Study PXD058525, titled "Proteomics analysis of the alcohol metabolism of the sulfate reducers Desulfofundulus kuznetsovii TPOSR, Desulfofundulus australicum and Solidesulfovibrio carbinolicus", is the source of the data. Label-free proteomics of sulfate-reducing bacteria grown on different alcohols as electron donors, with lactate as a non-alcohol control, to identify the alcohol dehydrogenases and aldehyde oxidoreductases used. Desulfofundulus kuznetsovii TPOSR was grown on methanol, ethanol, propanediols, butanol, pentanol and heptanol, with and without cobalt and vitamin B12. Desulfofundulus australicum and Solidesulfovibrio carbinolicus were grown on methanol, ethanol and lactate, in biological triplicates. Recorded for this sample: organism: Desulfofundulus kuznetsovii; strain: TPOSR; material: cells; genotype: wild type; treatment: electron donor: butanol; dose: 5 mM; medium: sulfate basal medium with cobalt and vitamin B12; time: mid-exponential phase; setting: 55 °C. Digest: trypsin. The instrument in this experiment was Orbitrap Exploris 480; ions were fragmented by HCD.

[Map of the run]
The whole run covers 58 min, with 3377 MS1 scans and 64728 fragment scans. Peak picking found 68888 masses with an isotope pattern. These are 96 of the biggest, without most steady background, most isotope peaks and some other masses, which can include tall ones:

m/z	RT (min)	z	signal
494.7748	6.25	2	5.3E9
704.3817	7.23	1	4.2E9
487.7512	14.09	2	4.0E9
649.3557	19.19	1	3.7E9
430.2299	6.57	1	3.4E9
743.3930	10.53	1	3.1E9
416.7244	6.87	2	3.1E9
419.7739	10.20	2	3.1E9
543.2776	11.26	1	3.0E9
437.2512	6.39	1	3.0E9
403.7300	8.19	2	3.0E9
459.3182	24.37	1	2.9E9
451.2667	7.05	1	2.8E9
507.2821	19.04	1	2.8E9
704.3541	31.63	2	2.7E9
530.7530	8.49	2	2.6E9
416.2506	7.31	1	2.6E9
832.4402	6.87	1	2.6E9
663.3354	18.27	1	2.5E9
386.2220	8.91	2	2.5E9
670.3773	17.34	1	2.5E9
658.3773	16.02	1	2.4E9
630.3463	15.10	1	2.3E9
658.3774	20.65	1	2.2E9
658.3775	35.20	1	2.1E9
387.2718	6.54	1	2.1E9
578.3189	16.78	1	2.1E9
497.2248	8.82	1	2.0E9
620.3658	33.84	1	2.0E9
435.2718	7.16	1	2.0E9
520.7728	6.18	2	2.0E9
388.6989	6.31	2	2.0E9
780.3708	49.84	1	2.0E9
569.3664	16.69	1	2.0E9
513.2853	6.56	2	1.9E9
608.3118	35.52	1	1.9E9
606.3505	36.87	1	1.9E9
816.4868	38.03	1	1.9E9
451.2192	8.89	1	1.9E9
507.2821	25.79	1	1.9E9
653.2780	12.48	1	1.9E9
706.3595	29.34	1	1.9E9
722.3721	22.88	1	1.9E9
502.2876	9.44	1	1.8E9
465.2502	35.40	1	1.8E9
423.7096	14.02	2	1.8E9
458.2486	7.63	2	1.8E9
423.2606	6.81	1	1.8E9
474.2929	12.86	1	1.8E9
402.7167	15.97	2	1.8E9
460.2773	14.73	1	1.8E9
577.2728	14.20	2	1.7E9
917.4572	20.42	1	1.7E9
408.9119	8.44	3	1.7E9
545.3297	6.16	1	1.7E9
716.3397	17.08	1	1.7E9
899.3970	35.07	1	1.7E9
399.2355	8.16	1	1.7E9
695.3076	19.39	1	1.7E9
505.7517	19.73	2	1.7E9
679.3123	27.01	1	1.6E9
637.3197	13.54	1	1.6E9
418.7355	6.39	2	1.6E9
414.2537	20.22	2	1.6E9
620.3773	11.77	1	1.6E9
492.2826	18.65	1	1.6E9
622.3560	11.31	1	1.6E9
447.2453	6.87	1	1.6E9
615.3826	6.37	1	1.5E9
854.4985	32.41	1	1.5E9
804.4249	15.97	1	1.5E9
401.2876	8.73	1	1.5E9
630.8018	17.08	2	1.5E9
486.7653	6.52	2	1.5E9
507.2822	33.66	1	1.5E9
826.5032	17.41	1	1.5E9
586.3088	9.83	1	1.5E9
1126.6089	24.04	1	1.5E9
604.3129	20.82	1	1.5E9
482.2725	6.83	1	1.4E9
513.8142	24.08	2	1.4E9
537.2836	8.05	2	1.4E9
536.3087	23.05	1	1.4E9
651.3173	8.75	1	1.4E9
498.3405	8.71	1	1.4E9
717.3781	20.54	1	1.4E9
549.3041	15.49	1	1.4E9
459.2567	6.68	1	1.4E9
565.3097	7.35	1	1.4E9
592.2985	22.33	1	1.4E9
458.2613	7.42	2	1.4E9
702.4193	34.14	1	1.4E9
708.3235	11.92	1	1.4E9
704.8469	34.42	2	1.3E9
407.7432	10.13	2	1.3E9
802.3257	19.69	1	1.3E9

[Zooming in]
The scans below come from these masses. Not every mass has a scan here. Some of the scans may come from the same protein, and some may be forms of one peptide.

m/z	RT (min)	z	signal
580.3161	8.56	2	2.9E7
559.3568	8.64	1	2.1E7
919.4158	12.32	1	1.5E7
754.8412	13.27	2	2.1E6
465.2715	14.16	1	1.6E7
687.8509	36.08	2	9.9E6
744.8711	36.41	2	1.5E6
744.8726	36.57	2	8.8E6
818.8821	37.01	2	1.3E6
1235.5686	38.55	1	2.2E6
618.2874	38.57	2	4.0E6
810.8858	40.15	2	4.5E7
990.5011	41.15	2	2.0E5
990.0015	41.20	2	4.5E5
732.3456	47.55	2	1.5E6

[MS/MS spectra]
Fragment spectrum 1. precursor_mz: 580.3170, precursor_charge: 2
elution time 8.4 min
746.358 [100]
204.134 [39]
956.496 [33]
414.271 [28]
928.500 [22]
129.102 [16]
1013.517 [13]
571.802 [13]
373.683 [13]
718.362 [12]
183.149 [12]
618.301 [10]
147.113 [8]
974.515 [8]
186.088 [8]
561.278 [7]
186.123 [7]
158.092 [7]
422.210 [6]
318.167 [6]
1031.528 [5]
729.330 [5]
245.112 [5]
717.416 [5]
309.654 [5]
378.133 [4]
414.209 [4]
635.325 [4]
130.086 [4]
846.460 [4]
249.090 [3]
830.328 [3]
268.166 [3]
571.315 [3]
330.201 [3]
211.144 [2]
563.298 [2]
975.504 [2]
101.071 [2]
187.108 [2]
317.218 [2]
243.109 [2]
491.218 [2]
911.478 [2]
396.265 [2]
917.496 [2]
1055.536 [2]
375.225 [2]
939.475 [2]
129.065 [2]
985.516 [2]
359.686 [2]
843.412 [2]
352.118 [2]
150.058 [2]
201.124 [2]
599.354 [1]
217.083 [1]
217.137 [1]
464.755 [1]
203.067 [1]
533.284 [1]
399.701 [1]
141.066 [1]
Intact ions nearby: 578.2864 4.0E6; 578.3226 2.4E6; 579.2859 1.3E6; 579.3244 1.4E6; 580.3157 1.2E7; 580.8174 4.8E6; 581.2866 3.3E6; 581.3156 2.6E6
Ion assignments: y1 at 147.113, y2 at 204.134, y3 at 317.218, y4 at 414.271, y6 at 599.354, b3 at 414.209, b4 at 561.278, b5 at 618.301, b5^2 at 309.654, b6 at 746.358, b6^2 at 373.683, b7 at 843.412, b7^2 at 422.210, b8 at 956.496, b9 at 1013.517, y1-18 at 129.102, y1-17 at 130.086, y2-18 at 186.123, y2-17 at 187.108, y9-18 at 985.516, b6-17 at 729.330, b8-17 at 939.475, a4 at 533.284, a6 at 718.362, a8 at 928.500, p-18^2 at 571.315, p-17^2 at 571.802, int. GQ-28 at 158.092, int. PI-28 at 183.149, int. GQ at 186.088, int. PI at 211.144, int. PIG at 268.166, imm Q at 101.071
First choice: REQFGQPIGK [0.99]
Source protein: Glutaryl-CoA dehydrogenase (Non-decarboxylating) (SAMN02745219_00003, A0A1M6A4N6, Desulfofundulus thermosubterraneus)

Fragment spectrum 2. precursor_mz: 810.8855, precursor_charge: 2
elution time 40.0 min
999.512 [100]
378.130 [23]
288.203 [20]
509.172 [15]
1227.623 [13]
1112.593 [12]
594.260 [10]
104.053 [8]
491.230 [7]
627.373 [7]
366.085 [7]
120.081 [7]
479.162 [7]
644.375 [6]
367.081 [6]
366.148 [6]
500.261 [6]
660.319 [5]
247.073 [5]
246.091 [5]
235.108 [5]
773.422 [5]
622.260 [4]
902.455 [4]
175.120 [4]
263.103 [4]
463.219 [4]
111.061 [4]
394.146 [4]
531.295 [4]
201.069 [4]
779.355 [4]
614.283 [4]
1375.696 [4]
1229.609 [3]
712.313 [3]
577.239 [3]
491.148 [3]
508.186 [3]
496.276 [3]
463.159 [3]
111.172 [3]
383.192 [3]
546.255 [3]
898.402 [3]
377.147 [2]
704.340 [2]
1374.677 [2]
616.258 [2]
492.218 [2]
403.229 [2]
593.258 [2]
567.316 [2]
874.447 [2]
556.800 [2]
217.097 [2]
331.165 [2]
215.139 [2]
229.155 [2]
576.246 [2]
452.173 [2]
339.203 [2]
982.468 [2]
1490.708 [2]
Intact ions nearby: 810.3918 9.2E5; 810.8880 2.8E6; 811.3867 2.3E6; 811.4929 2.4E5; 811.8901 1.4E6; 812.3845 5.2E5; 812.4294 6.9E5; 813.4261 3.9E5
Ion assignments: y1 at 175.120, y2 at 288.203, y3 at 403.229, y4 at 531.295, y5 at 644.375, y6 at 773.422, y7 at 902.455, y8 at 999.512, y8^2 at 500.261, y9 at 1112.593, y9^2 at 556.800, y10 at 1227.623, y11 at 1374.677, b2 at 247.073, b3 at 394.146, b4 at 509.172, b5 at 622.260, y8-17 at 982.468, a3 at 366.148, a5 at 594.260, int. N(+0.98)F-28 at 235.108, int. N(+0.98)F at 263.103, int. N(+0.98)FD at 378.130, int. PEELQD at 712.313, imm M at 104.053, imm F at 120.081
First choice: MN(+0.98)FDLPEELQDIR [0.95]
Source protein: Glutaryl-CoA dehydrogenase (Non-decarboxylating) (SAMN02745219_00003, A0A1M6A4N6, Desulfofundulus thermosubterraneus)

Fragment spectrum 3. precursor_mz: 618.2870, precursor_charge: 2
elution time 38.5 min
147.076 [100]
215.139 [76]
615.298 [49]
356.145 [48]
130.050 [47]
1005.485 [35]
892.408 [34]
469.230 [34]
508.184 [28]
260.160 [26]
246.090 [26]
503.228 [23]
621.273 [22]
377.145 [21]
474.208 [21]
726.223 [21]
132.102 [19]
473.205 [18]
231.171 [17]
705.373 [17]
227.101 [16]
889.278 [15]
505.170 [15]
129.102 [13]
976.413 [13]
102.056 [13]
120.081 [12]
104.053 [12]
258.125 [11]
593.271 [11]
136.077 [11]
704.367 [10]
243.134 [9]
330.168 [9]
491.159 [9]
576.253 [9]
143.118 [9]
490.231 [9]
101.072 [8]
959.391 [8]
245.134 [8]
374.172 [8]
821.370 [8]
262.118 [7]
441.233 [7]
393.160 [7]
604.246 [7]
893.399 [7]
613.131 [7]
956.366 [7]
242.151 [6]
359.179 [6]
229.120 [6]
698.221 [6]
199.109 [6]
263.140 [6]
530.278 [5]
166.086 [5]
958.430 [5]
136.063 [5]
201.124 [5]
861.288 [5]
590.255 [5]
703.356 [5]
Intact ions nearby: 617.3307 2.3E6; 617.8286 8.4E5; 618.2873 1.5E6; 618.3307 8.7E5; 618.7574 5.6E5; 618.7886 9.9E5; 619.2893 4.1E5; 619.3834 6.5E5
Ion assignments: y1 at 147.076, y2 at 260.160, y5 at 615.298, b2 at 246.090, b3 at 393.160, b4 at 508.184, b5 at 621.273, b8 at 976.413, y1-17 at 130.050, y2-18 at 242.151, y2-17 at 243.134, b4-17 at 491.159, b5-17 at 604.246, b8-17 at 959.391, a5 at 593.271, int. PEE at 356.145, int. NFD at 377.145, int. LPEE at 469.230, int. NFDL at 490.231, imm Q at 101.072, imm E at 102.056, imm M at 104.053, imm F at 120.081
First choice: MNFDLPEELQ [0.99]
Source protein: Glutaryl-CoA dehydrogenase (Non-decarboxylating) (SAMN02745219_00003, A0A1M6A4N6, Desulfofundulus thermosubterraneus)

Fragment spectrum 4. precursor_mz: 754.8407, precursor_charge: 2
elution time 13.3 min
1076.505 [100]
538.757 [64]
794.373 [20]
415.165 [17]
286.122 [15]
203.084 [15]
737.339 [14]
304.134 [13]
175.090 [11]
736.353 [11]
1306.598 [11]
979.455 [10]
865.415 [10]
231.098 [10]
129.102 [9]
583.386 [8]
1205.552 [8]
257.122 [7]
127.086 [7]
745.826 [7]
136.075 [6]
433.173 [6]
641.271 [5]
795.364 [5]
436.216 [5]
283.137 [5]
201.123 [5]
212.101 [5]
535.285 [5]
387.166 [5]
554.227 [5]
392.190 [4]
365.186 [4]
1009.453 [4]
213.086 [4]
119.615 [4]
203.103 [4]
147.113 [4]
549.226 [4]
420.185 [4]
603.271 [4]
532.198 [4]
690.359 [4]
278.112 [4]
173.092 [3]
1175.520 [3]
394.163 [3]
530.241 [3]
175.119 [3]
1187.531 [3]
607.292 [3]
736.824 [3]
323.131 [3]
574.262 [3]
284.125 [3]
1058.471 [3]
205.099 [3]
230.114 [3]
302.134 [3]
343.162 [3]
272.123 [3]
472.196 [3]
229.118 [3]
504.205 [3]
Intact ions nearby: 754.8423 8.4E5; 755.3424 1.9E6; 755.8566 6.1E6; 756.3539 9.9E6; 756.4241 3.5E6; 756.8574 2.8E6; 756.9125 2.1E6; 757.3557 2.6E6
Ion assignments: y1 at 147.113, y3 at 365.186, y4 at 436.216, y5 at 535.285, y7 at 737.339, y8 at 794.373, y9 at 865.415, y10 at 979.455, y11 at 1076.505, y11^2 at 538.757, y12 at 1205.552, y12^2 at 603.271, y13 at 1306.598, b2 at 203.084, b3 at 304.134, b4 at 433.173, y1-18 at 129.102, y11-17^2 at 530.241, y12-18 at 1187.531, b3-18 at 286.122, b4-18 at 415.165, a2 at 175.090, p-18^2 at 745.826, int. TE-28 at 203.103, int. PN at 212.101, int. TE-18 at 213.086, int. TE at 231.098, int. SDV-18 at 284.125, int. SDV at 302.134
First choice: AMTEPNAGSDVASMK [0.99]
Source protein: Glutaryl-CoA dehydrogenase (Non-decarboxylating) (SAMN02745219_00003, A0A1M6A4N6, Desulfofundulus thermosubterraneus)

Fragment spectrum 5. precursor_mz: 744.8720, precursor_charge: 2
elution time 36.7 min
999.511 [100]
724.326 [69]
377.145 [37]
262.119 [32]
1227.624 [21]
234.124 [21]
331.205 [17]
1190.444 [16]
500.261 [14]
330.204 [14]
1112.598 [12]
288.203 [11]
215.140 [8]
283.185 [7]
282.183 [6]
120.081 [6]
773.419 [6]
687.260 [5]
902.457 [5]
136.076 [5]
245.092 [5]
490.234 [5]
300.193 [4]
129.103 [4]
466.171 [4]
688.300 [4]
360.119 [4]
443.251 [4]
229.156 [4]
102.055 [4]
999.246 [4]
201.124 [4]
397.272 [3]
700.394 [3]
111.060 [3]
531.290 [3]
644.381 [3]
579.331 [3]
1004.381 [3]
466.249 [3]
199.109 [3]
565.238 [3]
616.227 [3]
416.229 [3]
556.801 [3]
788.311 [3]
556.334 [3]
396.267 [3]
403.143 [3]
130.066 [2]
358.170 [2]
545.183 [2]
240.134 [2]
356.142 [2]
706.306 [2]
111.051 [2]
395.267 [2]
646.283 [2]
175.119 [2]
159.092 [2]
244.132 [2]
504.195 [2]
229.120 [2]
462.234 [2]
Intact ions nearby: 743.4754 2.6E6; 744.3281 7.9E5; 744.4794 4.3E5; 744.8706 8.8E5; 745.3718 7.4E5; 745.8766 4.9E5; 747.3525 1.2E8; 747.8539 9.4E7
Relative to scan 2, this peptide measures about 132.03 Da lighter. Recurring here: that scan's y5, y6, y7, y8, y8^2, y9, y9^2 and y10. Moved by the same mass: scan 2's b3 to 262.119 (b2 here), b4 to 377.145 (b3 here), b5 to 490.234 (b4 here).
Ion assignments: y1 at 175.119, y2 at 288.203, y4 at 531.290, y5 at 644.381, y6 at 773.419, y7 at 902.457, y8 at 999.511, y8^2 at 500.261, y9 at 1112.598, y9^2 at 556.801, y10 at 1227.624, b2 at 262.119, b3 at 377.145, b4 at 490.234, b2-17 at 245.092, b3-17 at 360.119, a2 at 234.124, a4 at 462.234, int. DL-28 at 201.124, int. DL at 229.120, imm E at 102.055, imm F at 120.081
First choice: NFDLPEELQDIR [0.99]
Source protein: Glutaryl-CoA dehydrogenase (Non-decarboxylating) (SAMN02745219_00003, A0A1M6A4N6, Desulfofundulus thermosubterraneus)

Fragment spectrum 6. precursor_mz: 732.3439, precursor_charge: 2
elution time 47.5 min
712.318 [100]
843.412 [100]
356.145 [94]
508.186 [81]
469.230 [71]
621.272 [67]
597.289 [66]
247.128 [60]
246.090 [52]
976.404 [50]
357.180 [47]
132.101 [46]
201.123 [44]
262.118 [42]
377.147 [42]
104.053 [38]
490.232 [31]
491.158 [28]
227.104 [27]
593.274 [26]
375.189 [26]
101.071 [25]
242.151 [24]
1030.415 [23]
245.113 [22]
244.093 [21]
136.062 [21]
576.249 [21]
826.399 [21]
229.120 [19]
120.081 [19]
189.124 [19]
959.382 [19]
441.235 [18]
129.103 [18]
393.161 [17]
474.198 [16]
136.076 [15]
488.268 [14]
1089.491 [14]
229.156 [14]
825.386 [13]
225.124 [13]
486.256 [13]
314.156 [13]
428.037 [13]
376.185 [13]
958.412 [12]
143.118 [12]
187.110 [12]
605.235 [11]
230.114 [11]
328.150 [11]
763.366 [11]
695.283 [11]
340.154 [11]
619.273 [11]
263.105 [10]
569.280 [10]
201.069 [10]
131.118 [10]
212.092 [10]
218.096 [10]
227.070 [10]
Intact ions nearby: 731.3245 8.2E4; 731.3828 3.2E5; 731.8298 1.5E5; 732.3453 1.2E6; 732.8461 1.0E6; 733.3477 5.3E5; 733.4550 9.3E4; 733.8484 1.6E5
Relative to scan 3, this peptide measures about 228.11 Da heavier. The peaks in common include that scan's b2, b3, b4, b5 and b8. Shifted by that mass: scan 3's y1 to 375.189 (y3 here), y2 to 488.268 (y4 here), y5 to 843.412 (y7 here).
Ion assignments: y1 at 132.101, y2 at 247.128, y3 at 375.189, y4 at 488.268, y7 at 843.412, b2 at 246.090, b3 at 393.161, b4 at 508.186, b5 at 621.272, b8 at 976.404, b9 at 1089.491, y2-18 at 229.120, y3-18 at 357.180, y7-18 at 825.386, b4-17 at 491.158, b8-18 at 958.412, b8-17 at 959.382, a2 at 218.096, a5 at 593.274, int. PE at 227.104, int. LQ at 242.151, int. QD at 244.093, int. NF at 262.118, int. PEE at 356.145, int. FDL at 376.185, int. NFD at 377.147, int. LPEE at 469.230, int. NFDL at 490.232, int. PEELQ at 597.289, int. PEELQD at 712.318, imm Q at 101.071, imm M at 104.053, imm F at 120.081
First choice: MNFDLPEELQDI [0.99]
Source protein: Glutaryl-CoA dehydrogenase (Non-decarboxylating) (SAMN02745219_00003, A0A1M6A4N6, Desulfofundulus thermosubterraneus)

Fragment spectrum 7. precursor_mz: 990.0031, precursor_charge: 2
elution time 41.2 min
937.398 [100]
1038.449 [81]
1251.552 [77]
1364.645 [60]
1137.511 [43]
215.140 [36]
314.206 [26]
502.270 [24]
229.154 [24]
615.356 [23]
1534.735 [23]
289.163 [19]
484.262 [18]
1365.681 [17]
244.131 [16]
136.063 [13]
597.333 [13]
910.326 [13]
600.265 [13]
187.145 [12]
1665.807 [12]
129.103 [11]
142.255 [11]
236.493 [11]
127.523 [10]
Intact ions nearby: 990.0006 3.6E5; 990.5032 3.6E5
Ion assignments: y3 at 289.163, y9 at 937.398, y10 at 1038.449, y11 at 1137.511, y12 at 1251.552, y13 at 1364.645, y15 at 1534.735, y16 at 1665.807, b2 at 215.140, b3 at 314.206, b5 at 502.270, b6 at 615.356, b5-18 at 484.262, b6-18 at 597.333, a2 at 187.145
First choice: TLVMGILNVTPDSFSDGGR [0.99]
Source protein: Dihydropteroate synthase (SAMN02745219_01051, A0A1M6DY68, Desulfofundulus thermosubterraneus)

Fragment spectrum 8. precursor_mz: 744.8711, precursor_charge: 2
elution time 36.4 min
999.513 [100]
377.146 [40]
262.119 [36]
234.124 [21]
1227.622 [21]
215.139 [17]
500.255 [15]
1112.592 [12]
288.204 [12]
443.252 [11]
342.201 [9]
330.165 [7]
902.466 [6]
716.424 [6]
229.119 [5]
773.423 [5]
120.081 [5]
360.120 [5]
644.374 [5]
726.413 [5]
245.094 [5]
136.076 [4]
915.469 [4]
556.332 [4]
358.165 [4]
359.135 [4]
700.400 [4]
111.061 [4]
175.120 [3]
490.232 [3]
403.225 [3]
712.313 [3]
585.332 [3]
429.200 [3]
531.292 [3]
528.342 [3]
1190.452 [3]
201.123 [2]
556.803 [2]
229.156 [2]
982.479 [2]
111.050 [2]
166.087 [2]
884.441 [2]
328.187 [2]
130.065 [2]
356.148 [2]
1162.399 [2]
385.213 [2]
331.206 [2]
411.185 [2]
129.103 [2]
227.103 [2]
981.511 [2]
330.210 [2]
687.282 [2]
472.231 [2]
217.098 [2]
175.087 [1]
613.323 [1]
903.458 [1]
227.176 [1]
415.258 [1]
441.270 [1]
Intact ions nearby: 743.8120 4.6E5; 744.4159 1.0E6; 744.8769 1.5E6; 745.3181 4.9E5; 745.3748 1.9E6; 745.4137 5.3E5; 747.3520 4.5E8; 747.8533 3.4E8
Same precursor as scan 5 and at about the same time. Shared peaks include scan 5's y5, y6, y7, y8, y8^2, y9, y9^2 and y10.
Ion assignments: y1 at 175.120, y2 at 288.204, y3 at 403.225, y4 at 531.292, y5 at 644.374, y6 at 773.423, y7 at 902.466, y8 at 999.513, y8^2 at 500.255, y9 at 1112.592, y9^2 at 556.803, y10 at 1227.622, b2 at 262.119, b3 at 377.146, b4 at 490.232, y7-18 at 884.441, y8-18 at 981.511, y8-17 at 982.479, b2-17 at 245.094, b3-18 at 359.135, b3-17 at 360.120, a2 at 234.124, int. DL-28 at 201.123, int. PE at 227.103, int. DL at 229.119, int. PEE at 356.148, int. PEELQD at 712.313, imm F at 120.081
First choice: NFDLPEELQDIR [0.99]
Source protein: Glutaryl-CoA dehydrogenase (Non-decarboxylating) (SAMN02745219_00003, A0A1M6A4N6, Desulfofundulus thermosubterraneus)

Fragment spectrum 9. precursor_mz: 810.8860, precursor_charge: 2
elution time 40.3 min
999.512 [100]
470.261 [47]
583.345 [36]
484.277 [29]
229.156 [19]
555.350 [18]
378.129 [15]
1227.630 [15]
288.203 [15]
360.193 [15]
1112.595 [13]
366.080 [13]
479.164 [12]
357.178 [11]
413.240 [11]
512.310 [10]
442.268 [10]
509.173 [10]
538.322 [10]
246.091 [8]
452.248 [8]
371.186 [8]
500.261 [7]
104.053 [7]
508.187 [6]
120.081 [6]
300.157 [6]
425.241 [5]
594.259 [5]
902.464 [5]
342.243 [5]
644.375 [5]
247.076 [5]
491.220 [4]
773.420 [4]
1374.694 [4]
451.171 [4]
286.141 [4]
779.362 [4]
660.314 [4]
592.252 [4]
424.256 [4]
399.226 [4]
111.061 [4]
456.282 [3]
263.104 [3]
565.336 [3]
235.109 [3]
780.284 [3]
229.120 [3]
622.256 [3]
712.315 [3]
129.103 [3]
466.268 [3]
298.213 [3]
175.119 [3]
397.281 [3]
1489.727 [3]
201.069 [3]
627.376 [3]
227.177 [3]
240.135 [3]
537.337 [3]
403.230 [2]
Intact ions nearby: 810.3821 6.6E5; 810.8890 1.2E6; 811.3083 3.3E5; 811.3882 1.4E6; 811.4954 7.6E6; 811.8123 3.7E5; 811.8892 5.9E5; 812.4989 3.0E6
Same precursor as scan 2 and at about the same time. The peaks in common include that scan's y5, y6, y7, y8, y8^2, y9, y10 and y11.
Ion assignments: y1 at 175.119, y2 at 288.203, y3 at 403.230, y5 at 644.375, y6 at 773.420, y7 at 902.464, y8 at 999.512, y8^2 at 500.261, y9 at 1112.595, y10 at 1227.630, y11 at 1374.694, y12 at 1489.727, b2 at 247.076, b4 at 509.173, b5 at 622.256, a5 at 594.259, int. LQD at 357.178, int. N(+0.98)FD at 378.129, int. LQDI at 470.261, int. PEELQD at 712.315, imm M at 104.053, imm F at 120.081
First choice: MN(+0.98)FDLPEELQDIR [0.99]
Source protein: Glutaryl-CoA dehydrogenase (Non-decarboxylating) (SAMN02745219_00003, A0A1M6A4N6, Desulfofundulus thermosubterraneus)

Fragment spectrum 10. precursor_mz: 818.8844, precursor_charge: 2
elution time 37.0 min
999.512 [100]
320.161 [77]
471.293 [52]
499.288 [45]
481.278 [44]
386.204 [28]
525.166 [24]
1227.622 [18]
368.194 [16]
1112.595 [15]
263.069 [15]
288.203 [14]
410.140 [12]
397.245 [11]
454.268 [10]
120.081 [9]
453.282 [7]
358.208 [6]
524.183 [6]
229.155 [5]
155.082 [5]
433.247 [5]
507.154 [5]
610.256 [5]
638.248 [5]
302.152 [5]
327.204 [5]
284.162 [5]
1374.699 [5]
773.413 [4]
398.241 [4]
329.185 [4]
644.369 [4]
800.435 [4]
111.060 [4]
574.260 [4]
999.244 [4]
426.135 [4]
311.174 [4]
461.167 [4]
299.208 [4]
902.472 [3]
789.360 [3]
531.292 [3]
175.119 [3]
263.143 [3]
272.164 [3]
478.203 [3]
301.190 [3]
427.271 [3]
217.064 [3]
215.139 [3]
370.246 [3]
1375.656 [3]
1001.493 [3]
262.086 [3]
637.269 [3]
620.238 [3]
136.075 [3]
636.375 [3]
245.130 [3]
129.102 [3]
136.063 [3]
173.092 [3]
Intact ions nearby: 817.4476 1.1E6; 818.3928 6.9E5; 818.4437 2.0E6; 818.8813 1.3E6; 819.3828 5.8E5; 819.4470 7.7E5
Relative to scan 9, this peptide measures about 16.00 Da heavier. Recurring here: that scan's y2, y5, y6, y7, y8, y9, y10 and y11. Moved by the same mass: scan 9's b2 to 263.069, b4 to 525.166, b5 to 638.248.
Ion assignments: y1 at 175.119, y2 at 288.203, y4 at 531.292, y5 at 644.369, y6 at 773.413, y7 at 902.472, y8 at 999.512, y9 at 1112.595, y10 at 1227.622, y11 at 1374.699, b2 at 263.069, b3 at 410.140, b4 at 525.166, b5 at 638.248, y3-17 at 386.204, b4-64 at 461.167, b4-18 at 507.154, b5-18 at 620.238, a5 at 610.256, imm F at 120.081
First choice: M(+15.99)N(+0.98)FDLPEELQDIR [0.99]
Source protein: Glutaryl-CoA dehydrogenase (Non-decarboxylating) (SAMN02745219_00003, A0A1M6A4N6, Desulfofundulus thermosubterraneus)

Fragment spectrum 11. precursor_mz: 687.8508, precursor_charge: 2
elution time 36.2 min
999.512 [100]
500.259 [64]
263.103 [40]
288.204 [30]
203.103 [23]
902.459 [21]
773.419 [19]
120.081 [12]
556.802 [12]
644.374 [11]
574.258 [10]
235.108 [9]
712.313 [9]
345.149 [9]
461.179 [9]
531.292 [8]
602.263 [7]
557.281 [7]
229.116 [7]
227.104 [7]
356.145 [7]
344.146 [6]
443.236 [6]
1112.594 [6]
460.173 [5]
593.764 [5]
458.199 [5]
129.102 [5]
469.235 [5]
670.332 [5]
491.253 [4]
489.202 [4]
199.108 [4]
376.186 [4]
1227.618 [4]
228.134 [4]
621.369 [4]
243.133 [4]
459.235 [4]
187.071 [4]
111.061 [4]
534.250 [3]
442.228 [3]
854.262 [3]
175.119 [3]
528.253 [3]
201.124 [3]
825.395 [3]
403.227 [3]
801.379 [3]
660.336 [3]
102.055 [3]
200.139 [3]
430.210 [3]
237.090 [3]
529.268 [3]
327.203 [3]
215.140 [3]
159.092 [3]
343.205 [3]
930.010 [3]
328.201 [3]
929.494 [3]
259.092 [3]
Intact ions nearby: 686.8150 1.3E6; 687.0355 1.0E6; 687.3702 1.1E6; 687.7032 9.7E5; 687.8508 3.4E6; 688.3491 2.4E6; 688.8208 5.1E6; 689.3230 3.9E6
Relative to scan 8, the neutral mass is about 114.04 Da lighter. The peaks in common include scan 8's y5, y6, y7, y8, y8^2, y9, y9^2 and y10. Shifted by that mass: that scan's b3 to 263.103 (b2 here), b4 to 376.186 (b3 here).
Ion assignments: y1 at 175.119, y2 at 288.204, y3 at 403.227, y4 at 531.292, y5 at 644.374, y6 at 773.419, y7 at 902.459, y8 at 999.512, y8^2 at 500.259, y9 at 1112.594, y9^2 at 556.802, y10 at 1227.618, b2 at 263.103, b3 at 376.186, y8-18^2 at 491.253, a2 at 235.108, int. PE-28 at 199.108, int. DL-28 at 201.124, int. EL-28 at 215.140, int. PE at 227.104, int. DL at 229.116, int. EL at 243.133, int. EE at 259.092, int. PEE at 356.145, int. PEELQD at 712.313, imm E at 102.055, imm F at 120.081
First choice: FDLPEELQDIR [0.99]
Source protein: Glutaryl-CoA dehydrogenase (Non-decarboxylating) (SAMN02745219_00003, A0A1M6A4N6, Desulfofundulus thermosubterraneus)

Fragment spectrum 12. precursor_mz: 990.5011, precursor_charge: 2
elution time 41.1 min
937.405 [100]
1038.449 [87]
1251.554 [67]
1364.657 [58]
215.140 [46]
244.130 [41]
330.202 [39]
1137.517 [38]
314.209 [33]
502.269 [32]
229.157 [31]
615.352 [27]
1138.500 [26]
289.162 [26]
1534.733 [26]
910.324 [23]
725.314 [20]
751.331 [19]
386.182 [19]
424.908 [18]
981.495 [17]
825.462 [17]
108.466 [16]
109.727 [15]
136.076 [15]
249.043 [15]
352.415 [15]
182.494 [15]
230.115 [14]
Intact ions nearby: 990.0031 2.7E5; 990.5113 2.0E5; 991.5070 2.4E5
Ion assignments: y3 at 289.162, y7 at 725.314, y9 at 937.405, y10 at 1038.449, y11 at 1137.517, y12 at 1251.554, y13 at 1364.657, y15 at 1534.733, b2 at 215.140, b3 at 314.209, b5 at 502.269, b6 at 615.352, y4-18 at 386.182, b8-17 at 825.462, p-17^2 at 981.495
First choice: TLVMGILNVTPDSFSDGGR picked at isotope +1 [0.99]
Source protein: Dihydropteroate synthase (SAMN02745219_01051, A0A1M6DY68, Desulfofundulus thermosubterraneus)

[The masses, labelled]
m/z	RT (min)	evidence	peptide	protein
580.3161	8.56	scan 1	REQFGQPIGK	Glutaryl-CoA dehydrogenase (Non-decarboxylating) (A0A1M6A4N6)
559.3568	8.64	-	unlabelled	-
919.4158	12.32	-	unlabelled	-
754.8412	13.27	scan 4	AMTEPNAGSDVASMK	Glutaryl-CoA dehydrogenase (Non-decarboxylating) (A0A1M6A4N6)
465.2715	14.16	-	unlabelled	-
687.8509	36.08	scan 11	FDLPEELQDIR	Glutaryl-CoA dehydrogenase (Non-decarboxylating) (A0A1M6A4N6)
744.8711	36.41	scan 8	NFDLPEELQDIR	Glutaryl-CoA dehydrogenase (Non-decarboxylating) (A0A1M6A4N6)
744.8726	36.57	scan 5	NFDLPEELQDIR	Glutaryl-CoA dehydrogenase (Non-decarboxylating) (A0A1M6A4N6)
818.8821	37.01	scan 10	M(+15.99)N(+0.98)FDLPEELQDIR	Glutaryl-CoA dehydrogenase (Non-decarboxylating) (A0A1M6A4N6)
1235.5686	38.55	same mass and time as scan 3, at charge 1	MNFDLPEELQ	Glutaryl-CoA dehydrogenase (Non-decarboxylating) (A0A1M6A4N6)
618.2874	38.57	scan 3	MNFDLPEELQ	Glutaryl-CoA dehydrogenase (Non-decarboxylating) (A0A1M6A4N6)
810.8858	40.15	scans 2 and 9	MN(+0.98)FDLPEELQDIR	Glutaryl-CoA dehydrogenase (Non-decarboxylating) (A0A1M6A4N6)
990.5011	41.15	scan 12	TLVMGILNVTPDSFSDGGR picked at isotope +1	Dihydropteroate synthase (A0A1M6DY68)
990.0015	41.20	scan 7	TLVMGILNVTPDSFSDGGR	Dihydropteroate synthase (A0A1M6DY68)
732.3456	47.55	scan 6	MNFDLPEELQDI	Glutaryl-CoA dehydrogenase (Non-decarboxylating) (A0A1M6A4N6)

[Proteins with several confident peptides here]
- Scans 1, 2, 3, 4, 5, 6, 8, 9, 10 and 11: 7 peptides of Glutaryl-CoA dehydrogenase (Non-decarboxylating) (SAMN02745219_00003, A0A1M6A4N6, Desulfofundulus thermosubterraneus). These scans cover residues 1-13, 124-138 and 268-277 of its 387 residues.